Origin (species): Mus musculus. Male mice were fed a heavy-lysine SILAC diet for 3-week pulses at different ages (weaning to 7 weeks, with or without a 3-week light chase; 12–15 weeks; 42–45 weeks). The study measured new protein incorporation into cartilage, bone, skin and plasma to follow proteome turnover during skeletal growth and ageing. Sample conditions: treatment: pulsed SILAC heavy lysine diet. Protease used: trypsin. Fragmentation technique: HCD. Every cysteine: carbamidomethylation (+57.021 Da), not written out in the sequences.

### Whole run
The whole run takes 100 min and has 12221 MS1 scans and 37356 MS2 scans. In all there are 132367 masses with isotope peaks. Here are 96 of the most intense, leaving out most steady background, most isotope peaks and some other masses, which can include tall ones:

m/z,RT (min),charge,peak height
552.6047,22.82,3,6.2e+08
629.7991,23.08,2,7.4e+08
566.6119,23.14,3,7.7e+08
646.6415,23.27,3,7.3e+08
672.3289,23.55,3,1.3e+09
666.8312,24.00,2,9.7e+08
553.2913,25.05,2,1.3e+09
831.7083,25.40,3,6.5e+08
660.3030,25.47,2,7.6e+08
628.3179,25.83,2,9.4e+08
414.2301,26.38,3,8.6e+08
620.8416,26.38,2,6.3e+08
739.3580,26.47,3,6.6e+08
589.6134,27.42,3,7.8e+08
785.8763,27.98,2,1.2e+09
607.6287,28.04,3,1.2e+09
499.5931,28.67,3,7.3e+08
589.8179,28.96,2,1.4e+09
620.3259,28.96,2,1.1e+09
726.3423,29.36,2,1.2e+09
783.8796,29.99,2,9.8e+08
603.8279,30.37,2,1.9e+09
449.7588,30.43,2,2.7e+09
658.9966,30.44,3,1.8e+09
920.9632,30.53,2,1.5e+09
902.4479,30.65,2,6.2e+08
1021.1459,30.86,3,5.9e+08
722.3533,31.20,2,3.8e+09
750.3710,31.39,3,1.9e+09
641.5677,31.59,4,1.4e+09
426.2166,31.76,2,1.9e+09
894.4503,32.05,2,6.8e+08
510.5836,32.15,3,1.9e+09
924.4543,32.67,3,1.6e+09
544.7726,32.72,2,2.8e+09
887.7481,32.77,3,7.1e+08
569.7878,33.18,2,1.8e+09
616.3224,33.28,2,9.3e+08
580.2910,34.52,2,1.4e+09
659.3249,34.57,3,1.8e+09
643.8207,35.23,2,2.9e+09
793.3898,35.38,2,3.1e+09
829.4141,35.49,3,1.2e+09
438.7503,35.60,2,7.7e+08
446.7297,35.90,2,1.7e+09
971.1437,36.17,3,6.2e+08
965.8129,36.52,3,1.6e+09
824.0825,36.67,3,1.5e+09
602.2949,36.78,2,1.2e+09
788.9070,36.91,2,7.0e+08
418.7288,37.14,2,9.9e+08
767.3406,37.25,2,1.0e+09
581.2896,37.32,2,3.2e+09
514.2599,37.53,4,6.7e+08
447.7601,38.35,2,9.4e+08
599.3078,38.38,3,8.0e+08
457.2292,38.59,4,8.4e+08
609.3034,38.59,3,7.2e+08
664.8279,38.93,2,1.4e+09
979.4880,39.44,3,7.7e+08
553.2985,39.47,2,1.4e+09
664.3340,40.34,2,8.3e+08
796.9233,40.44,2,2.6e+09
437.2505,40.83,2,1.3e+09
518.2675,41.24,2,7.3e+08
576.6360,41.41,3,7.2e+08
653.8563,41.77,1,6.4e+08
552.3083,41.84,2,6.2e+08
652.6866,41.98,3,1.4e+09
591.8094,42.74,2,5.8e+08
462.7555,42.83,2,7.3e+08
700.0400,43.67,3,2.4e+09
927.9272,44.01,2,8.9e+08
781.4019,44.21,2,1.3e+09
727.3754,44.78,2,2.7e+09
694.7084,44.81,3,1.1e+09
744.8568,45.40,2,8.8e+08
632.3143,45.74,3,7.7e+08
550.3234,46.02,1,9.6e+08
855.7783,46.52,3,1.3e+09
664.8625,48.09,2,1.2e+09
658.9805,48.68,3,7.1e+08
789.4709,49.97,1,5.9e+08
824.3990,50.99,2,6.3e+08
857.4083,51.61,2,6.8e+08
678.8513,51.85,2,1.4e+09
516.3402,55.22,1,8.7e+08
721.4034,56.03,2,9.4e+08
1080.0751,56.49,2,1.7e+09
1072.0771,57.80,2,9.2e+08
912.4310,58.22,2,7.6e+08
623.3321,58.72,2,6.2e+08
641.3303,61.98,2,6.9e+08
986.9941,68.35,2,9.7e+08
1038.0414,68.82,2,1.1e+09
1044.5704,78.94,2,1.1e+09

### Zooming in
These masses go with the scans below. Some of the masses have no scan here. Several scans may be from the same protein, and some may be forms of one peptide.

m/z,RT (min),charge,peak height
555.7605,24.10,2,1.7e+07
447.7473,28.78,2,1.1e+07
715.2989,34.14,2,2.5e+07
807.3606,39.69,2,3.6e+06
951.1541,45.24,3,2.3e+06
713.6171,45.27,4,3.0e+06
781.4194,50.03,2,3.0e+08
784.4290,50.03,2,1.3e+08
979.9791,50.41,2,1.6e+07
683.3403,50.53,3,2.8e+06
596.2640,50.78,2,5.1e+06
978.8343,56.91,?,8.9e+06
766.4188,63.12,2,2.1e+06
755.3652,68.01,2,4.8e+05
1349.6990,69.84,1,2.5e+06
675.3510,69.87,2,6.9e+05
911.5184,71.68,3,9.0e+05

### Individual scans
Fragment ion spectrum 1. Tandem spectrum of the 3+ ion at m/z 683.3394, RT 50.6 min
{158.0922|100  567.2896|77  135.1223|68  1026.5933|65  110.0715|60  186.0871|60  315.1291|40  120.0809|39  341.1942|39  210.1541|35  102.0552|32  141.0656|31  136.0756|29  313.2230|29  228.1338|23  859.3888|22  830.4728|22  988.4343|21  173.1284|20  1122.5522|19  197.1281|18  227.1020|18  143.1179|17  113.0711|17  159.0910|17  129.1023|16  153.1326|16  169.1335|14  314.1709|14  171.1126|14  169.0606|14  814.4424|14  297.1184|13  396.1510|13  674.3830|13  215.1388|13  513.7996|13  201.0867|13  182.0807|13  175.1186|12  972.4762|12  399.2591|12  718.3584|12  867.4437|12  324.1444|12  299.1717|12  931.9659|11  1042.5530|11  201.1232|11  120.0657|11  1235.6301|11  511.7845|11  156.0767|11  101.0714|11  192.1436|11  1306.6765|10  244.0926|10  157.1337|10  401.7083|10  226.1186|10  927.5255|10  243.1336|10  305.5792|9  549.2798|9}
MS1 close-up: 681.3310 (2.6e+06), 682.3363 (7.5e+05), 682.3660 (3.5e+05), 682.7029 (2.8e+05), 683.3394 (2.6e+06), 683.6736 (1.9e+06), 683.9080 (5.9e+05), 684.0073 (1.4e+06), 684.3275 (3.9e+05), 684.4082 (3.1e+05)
Plausible peptides:
1) NAENAIEALK(+6)EYEPEMGK(+6) | 99%
Source protein: Sarcoplasmic/endoplasmic reticulum calcium ATPase 1 (Atp2a1, Q8R429) (or a close relative)
Marked peaks:
153.1326: y1
210.1541: y2
341.1942: y3
567.2896: y5
859.3888: y7
988.4343: y8
1122.5522: y9
1235.6301: y10
1306.6765: y11
718.3584: y12²⁺
867.4437: y15²⁺
931.9659: y16²⁺
186.0871: b2
315.1291: b3
135.1223: y1-H2O
192.1436: y2-H2O
549.2798: y5-H2O
169.0606: b2-NH3
297.1184: b3-H2O
1042.5530: b10-H2O
158.0922: a2
201.0867: int. AE
215.1388: int. IE-CO
227.1020: int. EP
243.1336: int. IE
244.0926: int. EN
299.1717: int. NAI
314.1709: int. AIE
102.0552: Imm-E
136.0756: Imm-Y

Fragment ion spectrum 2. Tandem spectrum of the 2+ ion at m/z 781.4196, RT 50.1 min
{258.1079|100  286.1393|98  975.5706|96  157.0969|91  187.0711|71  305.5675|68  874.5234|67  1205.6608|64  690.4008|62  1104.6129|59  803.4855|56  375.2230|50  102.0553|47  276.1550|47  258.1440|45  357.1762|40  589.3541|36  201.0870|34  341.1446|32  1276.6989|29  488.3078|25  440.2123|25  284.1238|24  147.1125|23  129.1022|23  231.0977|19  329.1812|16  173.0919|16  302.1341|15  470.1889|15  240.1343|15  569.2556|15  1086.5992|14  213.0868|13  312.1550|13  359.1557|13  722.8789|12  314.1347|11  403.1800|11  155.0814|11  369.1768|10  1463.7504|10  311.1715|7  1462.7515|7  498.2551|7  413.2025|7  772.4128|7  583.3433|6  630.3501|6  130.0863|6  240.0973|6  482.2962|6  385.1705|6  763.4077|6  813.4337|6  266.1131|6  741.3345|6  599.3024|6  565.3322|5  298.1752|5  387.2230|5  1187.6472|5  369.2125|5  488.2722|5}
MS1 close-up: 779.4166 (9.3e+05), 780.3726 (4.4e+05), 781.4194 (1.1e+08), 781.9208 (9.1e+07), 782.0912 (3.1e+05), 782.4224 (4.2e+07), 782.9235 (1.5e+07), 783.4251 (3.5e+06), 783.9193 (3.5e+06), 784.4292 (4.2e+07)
Plausible peptides:
1) VGEATETALTTLVEK | 99%
Source protein: Sarcoplasmic/endoplasmic reticulum calcium ATPase 1 (Atp2a1, Q8R429)
Marked peaks:
147.1125: y1
276.1550: y2
375.2230: y3
488.3078: y4
589.3541: y5
690.4008: y6
803.4855: y7
874.5234: y8
975.5706: y9
1104.6129: y10
1205.6608: y11
1276.6989: y12
1462.7515: y14
157.0969: b2
286.1393: b3
357.1762: b4
130.0863: y1-NH3
1086.5992: y10-H2O
1187.6472: y11-H2O
722.8789: y14-H2O²⁺
440.2123: b5-H2O
569.2556: b6-H2O
741.3345: b8-H2O
129.1022: a2
258.1440: a3
329.1812: a4
772.4128: precursor-H2O²⁺
155.0814: int. AT-H2O
173.0919: int. AT
187.0711: int. GE
201.0870: int. EA
213.0868: int. TE-H2O
231.0977: int. TE
240.0973: int. GEA-H2O
258.1079: int. GEA
284.1238: int. EAT-H2O
302.1341: int. EAT
359.1557: int. GEAT
387.2230: int. TALT
403.1800: int. ATET
102.0553: Imm-E
1463.7504: y14 iso1

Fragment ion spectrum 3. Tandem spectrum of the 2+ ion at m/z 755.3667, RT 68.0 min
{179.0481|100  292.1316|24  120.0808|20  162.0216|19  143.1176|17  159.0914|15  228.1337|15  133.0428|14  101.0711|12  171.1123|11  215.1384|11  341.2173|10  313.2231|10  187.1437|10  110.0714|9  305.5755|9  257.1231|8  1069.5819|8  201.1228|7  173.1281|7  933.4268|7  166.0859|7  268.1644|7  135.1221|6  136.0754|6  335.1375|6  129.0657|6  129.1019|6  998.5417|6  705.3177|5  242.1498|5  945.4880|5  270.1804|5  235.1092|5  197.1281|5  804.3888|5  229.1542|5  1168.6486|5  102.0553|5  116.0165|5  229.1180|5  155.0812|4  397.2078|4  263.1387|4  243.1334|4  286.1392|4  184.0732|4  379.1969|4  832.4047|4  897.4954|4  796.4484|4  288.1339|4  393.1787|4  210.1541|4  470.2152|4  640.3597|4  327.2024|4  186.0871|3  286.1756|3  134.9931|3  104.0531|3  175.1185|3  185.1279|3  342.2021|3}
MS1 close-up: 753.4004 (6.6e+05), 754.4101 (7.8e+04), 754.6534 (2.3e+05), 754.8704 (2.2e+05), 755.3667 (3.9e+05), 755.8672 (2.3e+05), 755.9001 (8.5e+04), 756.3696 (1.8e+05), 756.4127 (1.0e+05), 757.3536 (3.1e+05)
Plausible peptides:
1) AGQYDGLVELATIC | 99%
Source protein: Sarcoplasmic/endoplasmic reticulum calcium ATPase 1 (Atp2a1, Q8R429)
Marked peaks:
179.0481: y1
292.1316: y2
393.1787: y3
129.0657: b2
257.1231: b3
705.3177: b7
804.3888: b8
933.4268: b9
101.0711: a2
268.1644: int. LAT-H2O
270.1804: int. GLV
286.1392: int. DGL
286.1756: int. LAT
342.2021: int. LVE
102.0553: Imm-E
133.0428: Imm-C(cam)
136.0754: Imm-Y

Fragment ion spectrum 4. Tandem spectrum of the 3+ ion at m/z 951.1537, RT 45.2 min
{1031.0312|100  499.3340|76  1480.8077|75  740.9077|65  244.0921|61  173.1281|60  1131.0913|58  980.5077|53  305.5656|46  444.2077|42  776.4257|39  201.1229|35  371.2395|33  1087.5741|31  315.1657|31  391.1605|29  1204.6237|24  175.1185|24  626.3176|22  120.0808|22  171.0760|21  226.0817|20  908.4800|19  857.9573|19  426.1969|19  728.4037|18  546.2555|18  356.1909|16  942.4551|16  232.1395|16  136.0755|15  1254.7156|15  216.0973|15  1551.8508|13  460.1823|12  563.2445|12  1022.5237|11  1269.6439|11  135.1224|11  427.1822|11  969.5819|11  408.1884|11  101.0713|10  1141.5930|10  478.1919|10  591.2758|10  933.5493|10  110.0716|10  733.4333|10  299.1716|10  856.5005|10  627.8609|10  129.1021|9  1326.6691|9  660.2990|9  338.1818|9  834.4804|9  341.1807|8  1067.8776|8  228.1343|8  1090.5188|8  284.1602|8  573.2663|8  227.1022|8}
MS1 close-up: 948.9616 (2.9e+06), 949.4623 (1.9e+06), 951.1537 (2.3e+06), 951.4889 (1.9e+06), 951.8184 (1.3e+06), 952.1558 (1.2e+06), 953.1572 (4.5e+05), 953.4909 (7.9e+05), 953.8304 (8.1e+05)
Plausible peptides:
1) SLNEFSITGSTYAPEGEVLKNDKPVR | 99%
Source protein: Sarcoplasmic/endoplasmic reticulum calcium ATPase 1 (Atp2a1, Q8R429)
Marked peaks:
175.1185: y1
371.2395: y3
499.3340: y4
728.4037: y6
856.5005: y7
969.5819: y8
1254.7156: y11
627.8609: y11²⁺
1480.8077: y13
740.9077: y13²⁺
1551.8508: y14
776.4257: y14²⁺
857.9573: y15²⁺
908.4800: y16²⁺
980.5077: y18²⁺
1031.0312: y19²⁺
1087.5741: y20²⁺
1131.0913: y21²⁺
1204.6237: y22²⁺
201.1229: b2
315.1657: b3
444.2077: b4
591.2758: b5
299.1716: y5-NH3²⁺
356.1909: y6-NH3²⁺
1022.5237: y19-NH3²⁺
426.1969: b4-H2O
427.1822: b4-NH3
573.2663: b5-H2O
660.2990: b6-H2O
173.1281: a2
216.0973: int. NE-CO
226.0817: int. NE-H2O
227.1022: int. PE
228.1343: int. LN
244.0921: int. NE
341.1807: int. DKP
391.1605: int. NEF
478.1919: int. NEFS
120.0808: Imm-F
136.0755: Imm-Y

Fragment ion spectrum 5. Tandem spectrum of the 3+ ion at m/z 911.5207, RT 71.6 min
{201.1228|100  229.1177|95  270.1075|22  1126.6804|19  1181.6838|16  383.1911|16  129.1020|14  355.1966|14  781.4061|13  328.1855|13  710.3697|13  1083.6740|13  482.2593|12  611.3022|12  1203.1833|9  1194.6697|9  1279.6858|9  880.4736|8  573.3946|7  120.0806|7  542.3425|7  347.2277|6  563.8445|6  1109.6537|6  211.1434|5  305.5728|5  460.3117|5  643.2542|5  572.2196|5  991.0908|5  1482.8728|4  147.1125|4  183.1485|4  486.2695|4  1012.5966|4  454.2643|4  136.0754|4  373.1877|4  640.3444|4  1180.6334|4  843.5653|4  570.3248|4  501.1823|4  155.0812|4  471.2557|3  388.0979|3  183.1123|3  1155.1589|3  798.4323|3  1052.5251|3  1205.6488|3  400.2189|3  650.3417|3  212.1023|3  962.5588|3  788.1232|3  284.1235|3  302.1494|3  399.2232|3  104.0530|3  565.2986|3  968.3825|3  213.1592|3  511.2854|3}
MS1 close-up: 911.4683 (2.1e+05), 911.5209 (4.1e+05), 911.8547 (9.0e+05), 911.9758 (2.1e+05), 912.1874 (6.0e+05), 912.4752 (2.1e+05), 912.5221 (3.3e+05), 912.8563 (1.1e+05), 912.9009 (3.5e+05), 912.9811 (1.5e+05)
Plausible peptides:
1) DIVPGDIVEVAVGDKVPADIR(cit)ILSIK | 40%
Source protein: Sarcoplasmic/endoplasmic reticulum calcium ATPase 1 (Atp2a1, Q8R429), if the peptide is right
Marked peaks:
147.1125: y1
347.2277: y3
460.3117: y4
573.3946: y5
843.5653: y7
1126.6804: y10
563.8445: y10²⁺
962.5588: y18²⁺
1203.1833: y23²⁺
229.1177: b2
328.1855: b3
482.2593: b5
710.3697: b7
129.1020: y1-H2O
1012.5966: y9-NH3
1109.6537: y10-NH3
1194.6697: y23-NH3²⁺
201.1228: a2
454.2643: a5
155.0812: int. PG
213.1592: int. IV
270.1075: int. PGD
284.1235: int. PAD
383.1911: int. PGDI
399.2232: int. VEVA
400.2189: int. VGDK
611.3022: int. PGDIVE

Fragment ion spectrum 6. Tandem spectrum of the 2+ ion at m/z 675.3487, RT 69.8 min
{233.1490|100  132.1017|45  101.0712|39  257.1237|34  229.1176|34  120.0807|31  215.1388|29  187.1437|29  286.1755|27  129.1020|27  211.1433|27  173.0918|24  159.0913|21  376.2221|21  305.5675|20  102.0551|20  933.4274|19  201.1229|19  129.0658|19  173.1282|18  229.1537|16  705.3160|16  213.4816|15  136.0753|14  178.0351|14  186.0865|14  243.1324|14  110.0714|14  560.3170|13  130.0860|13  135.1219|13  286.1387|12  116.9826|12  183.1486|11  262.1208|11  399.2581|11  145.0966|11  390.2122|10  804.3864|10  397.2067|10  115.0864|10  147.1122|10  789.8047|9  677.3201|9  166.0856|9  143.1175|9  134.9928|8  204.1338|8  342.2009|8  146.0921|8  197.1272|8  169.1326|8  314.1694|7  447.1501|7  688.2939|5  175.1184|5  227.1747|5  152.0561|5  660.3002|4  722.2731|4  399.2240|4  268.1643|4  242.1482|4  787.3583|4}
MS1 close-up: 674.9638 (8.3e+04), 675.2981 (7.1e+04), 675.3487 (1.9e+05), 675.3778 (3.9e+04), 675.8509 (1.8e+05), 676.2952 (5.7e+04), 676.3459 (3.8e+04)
Compared with scan 3, the neutral mass is about 160.04 Da lighter. Recurring here: that scan's b2, b3, b7, b8 and b9. Moved by the same mass: that scan's y3 to 233.1490 (y2 here).
Plausible peptides:
1) AGQYDGLVELATI | 99%
Source protein: Sarcoplasmic/endoplasmic reticulum calcium ATPase 1 (Atp2a1, Q8R429)
Marked peaks:
132.1017: y1
233.1490: y2
129.0658: b2
257.1237: b3
705.3160: b7
804.3864: b8
933.4274: b9
215.1388: y2-H2O
286.1755: y3-H2O
399.2581: y4-H2O
688.2939: b7-NH3
787.3583: b8-NH3
101.0712: a2
677.3201: a7
286.1387: int. DGL
314.1694: int. ELA
342.2009: int. LVE
399.2240: int. GLVE
102.0551: Imm-E
136.0753: Imm-Y

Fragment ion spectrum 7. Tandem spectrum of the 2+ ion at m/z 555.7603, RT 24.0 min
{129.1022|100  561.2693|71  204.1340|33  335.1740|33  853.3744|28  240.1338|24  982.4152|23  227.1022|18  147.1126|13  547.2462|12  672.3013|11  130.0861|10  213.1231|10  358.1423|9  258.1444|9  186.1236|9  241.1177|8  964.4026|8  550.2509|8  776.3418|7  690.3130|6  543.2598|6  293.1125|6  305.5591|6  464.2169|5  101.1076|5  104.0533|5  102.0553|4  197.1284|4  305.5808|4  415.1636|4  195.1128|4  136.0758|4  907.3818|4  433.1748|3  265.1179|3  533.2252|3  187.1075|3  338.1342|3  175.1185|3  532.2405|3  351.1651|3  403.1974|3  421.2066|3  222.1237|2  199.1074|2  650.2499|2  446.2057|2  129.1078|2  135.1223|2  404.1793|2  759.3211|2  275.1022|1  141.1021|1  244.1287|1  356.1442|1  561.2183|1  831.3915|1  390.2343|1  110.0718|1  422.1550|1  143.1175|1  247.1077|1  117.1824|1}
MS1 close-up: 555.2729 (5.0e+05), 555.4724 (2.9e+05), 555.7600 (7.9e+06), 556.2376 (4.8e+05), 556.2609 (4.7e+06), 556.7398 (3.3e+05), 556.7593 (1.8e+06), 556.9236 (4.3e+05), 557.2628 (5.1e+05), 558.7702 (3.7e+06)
Plausible peptides:
1) KEYEPEMGK | 99%
Source protein: Sarcoplasmic/endoplasmic reticulum calcium ATPase 1 (Atp2a1, Q8R429) (or a close relative)
Marked peaks:
147.1126: y1
204.1340: y2
335.1740: y3
464.2169: y4
561.2693: y5
690.3130: y6
853.3744: y7
982.4152: y8
258.1444: b2
421.2066: b3
550.2509: b4
776.3418: b6
907.3818: b7
964.4026: b8
129.1022: y1-H2O
130.0861: y1-NH3
186.1236: y2-H2O
187.1075: y2-NH3
446.2057: y4-H2O
543.2598: y5-H2O
672.3013: y6-H2O
240.1338: b2-H2O
241.1177: b2-NH3
403.1974: b3-H2O
404.1793: b3-NH3
532.2405: b4-H2O
533.2252: b4-NH3
759.3211: b6-NH3
101.1076: a1
547.2462: precursor-NH3²⁺
199.1074: int. EP-CO
227.1022: int. EP
265.1179: int. EY-CO
275.1022: int. EY-H2O
293.1125: int. EY
338.1342: int. EPE-H2O
356.1442: int. EPE
358.1423: int. PEM
415.1636: int. PEMG
422.1550: int. EYE
102.0553: Imm-E
104.0533: Imm-M
136.0758: Imm-Y

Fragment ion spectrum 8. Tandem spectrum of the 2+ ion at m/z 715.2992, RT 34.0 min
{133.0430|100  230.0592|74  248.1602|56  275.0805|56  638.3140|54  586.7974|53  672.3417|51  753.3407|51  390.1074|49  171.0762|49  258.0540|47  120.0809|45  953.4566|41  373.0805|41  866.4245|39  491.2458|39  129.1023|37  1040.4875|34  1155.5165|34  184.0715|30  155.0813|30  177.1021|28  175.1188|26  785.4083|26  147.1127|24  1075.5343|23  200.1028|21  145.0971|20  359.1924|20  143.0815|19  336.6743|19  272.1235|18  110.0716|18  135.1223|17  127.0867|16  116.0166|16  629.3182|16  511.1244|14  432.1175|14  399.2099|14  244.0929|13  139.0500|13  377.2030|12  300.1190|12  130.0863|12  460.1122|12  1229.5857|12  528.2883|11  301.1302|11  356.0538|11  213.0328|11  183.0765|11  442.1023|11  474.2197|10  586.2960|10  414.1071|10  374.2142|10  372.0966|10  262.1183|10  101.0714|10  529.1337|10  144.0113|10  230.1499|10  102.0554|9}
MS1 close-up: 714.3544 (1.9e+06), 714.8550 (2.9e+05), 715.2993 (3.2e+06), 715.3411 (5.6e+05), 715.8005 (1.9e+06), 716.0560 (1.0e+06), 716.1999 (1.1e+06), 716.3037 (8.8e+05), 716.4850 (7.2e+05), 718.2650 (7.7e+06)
Plausible peptides:
1) CNDSSLDFNETK | 99%
Source protein: Sarcoplasmic/endoplasmic reticulum calcium ATPase 1 (Atp2a1, Q8R429)
Marked peaks:
147.1127: y1
248.1602: y2
377.2030: y3
491.2458: y4
638.3140: y5
753.3407: y6
866.4245: y7
953.4566: y8
1040.4875: y9
1155.5165: y10
275.0805: b2
390.1074: b3
129.1023: y1-H2O
130.0863: y1-NH3
230.1499: y2-H2O
359.1924: y3-H2O
474.2197: y4-NH3
258.0540: b2-NH3
372.0966: b3-H2O
373.0805: b3-NH3
460.1122: b4-NH3
133.0430: a1
244.0929: int. NE
262.1183: int. FN
102.0554: Imm-E
120.0809: Imm-F

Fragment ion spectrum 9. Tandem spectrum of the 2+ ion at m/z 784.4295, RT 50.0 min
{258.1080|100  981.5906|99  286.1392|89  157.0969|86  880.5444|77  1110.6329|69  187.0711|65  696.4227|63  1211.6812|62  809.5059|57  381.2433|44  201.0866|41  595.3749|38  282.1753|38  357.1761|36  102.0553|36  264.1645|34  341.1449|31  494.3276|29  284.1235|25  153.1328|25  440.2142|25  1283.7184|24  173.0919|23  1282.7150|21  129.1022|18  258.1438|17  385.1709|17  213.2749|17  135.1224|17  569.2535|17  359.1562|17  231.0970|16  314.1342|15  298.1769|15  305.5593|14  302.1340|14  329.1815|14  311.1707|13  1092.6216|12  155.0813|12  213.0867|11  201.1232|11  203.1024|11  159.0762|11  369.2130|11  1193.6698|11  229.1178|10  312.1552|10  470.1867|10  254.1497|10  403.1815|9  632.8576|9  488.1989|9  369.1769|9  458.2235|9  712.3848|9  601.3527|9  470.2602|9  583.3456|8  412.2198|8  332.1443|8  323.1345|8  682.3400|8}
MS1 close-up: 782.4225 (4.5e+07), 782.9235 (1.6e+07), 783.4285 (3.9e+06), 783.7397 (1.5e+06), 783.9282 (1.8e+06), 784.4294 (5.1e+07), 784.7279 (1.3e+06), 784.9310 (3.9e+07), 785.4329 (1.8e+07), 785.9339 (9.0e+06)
Relative to scan 2, the neutral mass is about 6.02 Da heavier. Recurring here: that scan's b2, b3 and b4. Shifted by that mass: that scan's y1 to 153.1328, y2 to 282.1753, y3 to 381.2433, y4 to 494.3276, y5 to 595.3749.
Plausible peptides:
1) VGEATETALTTLVEK(+6) | 99%
Source protein: Sarcoplasmic/endoplasmic reticulum calcium ATPase 1 (Atp2a1, Q8R429)
Marked peaks:
153.1328: y1
282.1753: y2
381.2433: y3
494.3276: y4
595.3749: y5
696.4227: y6
809.5059: y7
880.5444: y8
981.5906: y9
1110.6329: y10
1211.6812: y11
1282.7150: y12
157.0969: b2
286.1392: b3
357.1761: b4
458.2235: b5
135.1224: y1-H2O
264.1645: y2-H2O
1092.6216: y10-H2O
1193.6698: y11-H2O
632.8576: y12-H2O²⁺
440.2142: b5-H2O
569.2535: b6-H2O
129.1022: a2
258.1438: a3
329.1815: a4
155.0813: int. AT-H2O
159.0762: int. GE-CO
173.0919: int. AT
187.0711: int. GE
201.0866: int. EA
201.1232: int. VE-CO
203.1024: int. TT
213.0867: int. TE-H2O
229.1178: int. VE
231.0970: int. TE
258.1080: int. GEA
284.1235: int. EAT-H2O
302.1340: int. EAT
314.1342: int. TET-H2O
332.1443: int. TET
359.1562: int. GEAT
403.1815: int. ATET
102.0553: Imm-E
1283.7184: y12 iso1

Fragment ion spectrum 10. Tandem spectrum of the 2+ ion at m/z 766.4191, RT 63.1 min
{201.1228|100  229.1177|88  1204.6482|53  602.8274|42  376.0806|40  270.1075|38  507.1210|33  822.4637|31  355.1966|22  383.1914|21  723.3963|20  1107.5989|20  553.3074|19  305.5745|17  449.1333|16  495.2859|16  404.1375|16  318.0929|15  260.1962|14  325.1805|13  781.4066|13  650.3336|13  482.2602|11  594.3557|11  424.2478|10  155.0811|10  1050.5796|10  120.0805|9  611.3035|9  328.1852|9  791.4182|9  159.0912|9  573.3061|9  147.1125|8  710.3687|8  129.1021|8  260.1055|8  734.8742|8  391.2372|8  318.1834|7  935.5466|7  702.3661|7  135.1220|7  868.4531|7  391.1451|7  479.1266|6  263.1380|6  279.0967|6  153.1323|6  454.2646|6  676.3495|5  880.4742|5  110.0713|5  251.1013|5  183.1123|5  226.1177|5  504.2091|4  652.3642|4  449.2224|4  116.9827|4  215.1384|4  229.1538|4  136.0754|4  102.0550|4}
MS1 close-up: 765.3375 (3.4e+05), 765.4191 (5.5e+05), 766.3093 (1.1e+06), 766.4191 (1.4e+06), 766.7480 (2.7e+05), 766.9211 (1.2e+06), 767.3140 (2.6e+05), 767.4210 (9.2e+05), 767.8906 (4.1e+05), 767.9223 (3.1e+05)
Plausible peptides:
1) DIVPGDIVEVAVGDK(+6) | 99%
Source protein: Sarcoplasmic/endoplasmic reticulum calcium ATPase 1 (Atp2a1, Q8R429) (or a close relative)
Marked peaks:
153.1323: y1
325.1805: y3
424.2478: y4
495.2859: y5
594.3557: y6
723.3963: y7
822.4637: y8
935.5466: y9
1050.5796: y10
1107.5989: y11
1204.6482: y12
602.8274: y12²⁺
652.3642: y13²⁺
229.1177: b2
328.1852: b3
482.2602: b5
710.3687: b7
135.1220: y1-H2O
201.1228: a2
454.2646: a5
155.0811: int. PG
270.1075: int. PGD
383.1914: int. PGDI
611.3035: int. PGDIVE
102.0550: Imm-E

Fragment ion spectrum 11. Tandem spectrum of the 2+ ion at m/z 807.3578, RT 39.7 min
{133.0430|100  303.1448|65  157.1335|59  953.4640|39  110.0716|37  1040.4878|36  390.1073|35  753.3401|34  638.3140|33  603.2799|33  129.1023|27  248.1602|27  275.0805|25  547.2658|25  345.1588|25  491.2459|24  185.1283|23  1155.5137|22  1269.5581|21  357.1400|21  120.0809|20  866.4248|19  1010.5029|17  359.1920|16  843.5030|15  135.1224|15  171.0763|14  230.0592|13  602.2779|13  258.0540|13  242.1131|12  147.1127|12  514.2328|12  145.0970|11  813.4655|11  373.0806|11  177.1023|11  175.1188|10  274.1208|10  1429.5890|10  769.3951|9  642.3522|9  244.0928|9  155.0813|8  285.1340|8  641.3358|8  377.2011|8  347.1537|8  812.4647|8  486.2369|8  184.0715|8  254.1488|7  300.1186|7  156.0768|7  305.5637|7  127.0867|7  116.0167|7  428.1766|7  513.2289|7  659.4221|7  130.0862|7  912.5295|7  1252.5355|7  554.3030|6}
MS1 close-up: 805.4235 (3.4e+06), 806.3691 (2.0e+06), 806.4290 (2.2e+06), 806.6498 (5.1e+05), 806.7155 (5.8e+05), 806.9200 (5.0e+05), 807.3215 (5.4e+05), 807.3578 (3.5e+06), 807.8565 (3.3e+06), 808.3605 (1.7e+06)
Compared with scan 8, this peptide measures about 184.12 Da heavier. Recurring here: scan 8's y3, y4, y5, y6, y7, y8, y9 and y10.
Plausible peptides:
1) ALCNDSSLDFNETK | 99%
Source protein: Sarcoplasmic/endoplasmic reticulum calcium ATPase 1 (Atp2a1, Q8R429)
Marked peaks:
147.1127: y1
248.1602: y2
377.2011: y3
491.2459: y4
638.3140: y5
753.3401: y6
866.4248: y7
953.4640: y8
1040.4878: y9
1155.5137: y10
1269.5581: y11
1429.5890: y12
185.1283: b2
345.1588: b3
129.1023: y1-H2O
130.0862: y1-NH3
359.1920: y3-H2O
1252.5355: y11-NH3
157.1335: a2
390.1073: int. CND
120.0809: Imm-F
133.0430: Imm-C(cam)

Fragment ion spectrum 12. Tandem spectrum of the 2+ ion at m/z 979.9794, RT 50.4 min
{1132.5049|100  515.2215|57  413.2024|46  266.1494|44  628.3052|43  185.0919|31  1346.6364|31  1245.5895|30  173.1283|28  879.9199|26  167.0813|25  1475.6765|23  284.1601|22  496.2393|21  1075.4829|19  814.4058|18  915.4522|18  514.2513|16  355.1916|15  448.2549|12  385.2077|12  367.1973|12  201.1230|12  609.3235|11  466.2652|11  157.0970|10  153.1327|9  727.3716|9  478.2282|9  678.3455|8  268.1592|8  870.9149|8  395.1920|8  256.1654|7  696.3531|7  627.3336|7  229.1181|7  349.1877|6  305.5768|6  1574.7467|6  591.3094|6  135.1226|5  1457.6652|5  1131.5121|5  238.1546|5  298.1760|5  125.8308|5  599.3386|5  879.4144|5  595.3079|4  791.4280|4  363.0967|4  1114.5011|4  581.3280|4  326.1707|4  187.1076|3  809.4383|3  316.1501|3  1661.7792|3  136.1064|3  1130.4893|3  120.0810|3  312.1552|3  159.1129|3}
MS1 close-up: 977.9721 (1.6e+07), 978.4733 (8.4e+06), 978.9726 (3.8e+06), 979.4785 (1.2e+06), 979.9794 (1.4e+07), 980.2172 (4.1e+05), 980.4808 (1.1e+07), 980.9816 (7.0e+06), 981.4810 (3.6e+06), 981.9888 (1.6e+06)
Plausible peptides:
1) SLPSVETLGCTSVICSDK(+6) | 99%
Source protein: Sarcoplasmic/endoplasmic reticulum calcium ATPase 1 (Atp2a1, Q8R429) (or a close relative)
Marked peaks:
153.1327: y1
268.1592: y2
355.1916: y3
515.2215: y4
628.3052: y5
727.3716: y6
814.4058: y7
915.4522: y8
1075.4829: y9
1132.5049: y10
1245.5895: y11
1346.6364: y12
1475.6765: y13
1574.7467: y14
1661.7792: y15
879.9199: y16²⁺
201.1230: b2
298.1760: b3
385.2077: b4
135.1226: y1-H2O
136.1064: y1-NH3
1114.5011: y10-H2O
1457.6652: y13-H2O
870.9149: y16-H2O²⁺
367.1973: b4-H2O
466.2652: b5-H2O
595.3079: b6-H2O
696.3531: b7-H2O
809.4383: b8-H2O
173.1283: a2
157.0970: int. PS-CO
159.1129: int. SV-CO
167.0813: int. PS-H2O
185.0919: int. PS
187.1076: int. SV
229.1181: int. VE
266.1494: int. PSV-H2O
284.1601: int. PSV
316.1501: int. SVE
363.0967: int. CSD
413.2024: int. PSVE
514.2513: int. PSVET
627.3336: int. PSVETL

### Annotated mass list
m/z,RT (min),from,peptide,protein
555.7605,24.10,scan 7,KEYEPEMGK,Atp2a1 (or a close relative)
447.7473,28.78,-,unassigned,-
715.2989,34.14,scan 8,CNDSSLDFNETK,Atp2a1
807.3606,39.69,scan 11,ALCNDSSLDFNETK,Atp2a1
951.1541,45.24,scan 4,SLNEFSITGSTYAPEGEVLKNDKPVR,Atp2a1
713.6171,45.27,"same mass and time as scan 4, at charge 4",SLNEFSITGSTYAPEGEVLKNDKPVR,Atp2a1
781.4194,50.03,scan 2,VGEATETALTTLVEK,Atp2a1
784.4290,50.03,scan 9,VGEATETALTTLVEK(+6),Atp2a1
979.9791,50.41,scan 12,SLPSVETLGCTSVICSDK(+6),Atp2a1 (or a close relative)
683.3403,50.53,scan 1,NAENAIEALK(+6)EYEPEMGK(+6),Atp2a1 (or a close relative)
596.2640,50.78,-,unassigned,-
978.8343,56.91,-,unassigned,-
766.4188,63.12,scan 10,DIVPGDIVEVAVGDK(+6),Atp2a1 (or a close relative)
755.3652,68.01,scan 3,AGQYDGLVELATIC,Atp2a1
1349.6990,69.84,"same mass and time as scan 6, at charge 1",AGQYDGLVELATI,Atp2a1
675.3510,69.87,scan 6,AGQYDGLVELATI,Atp2a1
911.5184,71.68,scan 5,DIVPGDIVEVAVGDKVPADIR(cit)ILSIK (only a guess),"Atp2a1, if the peptide is right"

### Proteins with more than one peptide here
- Scans 1, 2, 3, 4, 6, 7, 8, 9, 10, 11 and 12: 10 peptides of Sarcoplasmic/endoplasmic reticulum calcium ATPase 1 (Atp2a1, Q8R429). These scans cover residues 111-128, 144-158, 335-352, 378-431 and 437-451 of its 994 residues. 4 of the peptides could also come from a close relative. Scan 5 may belong here too.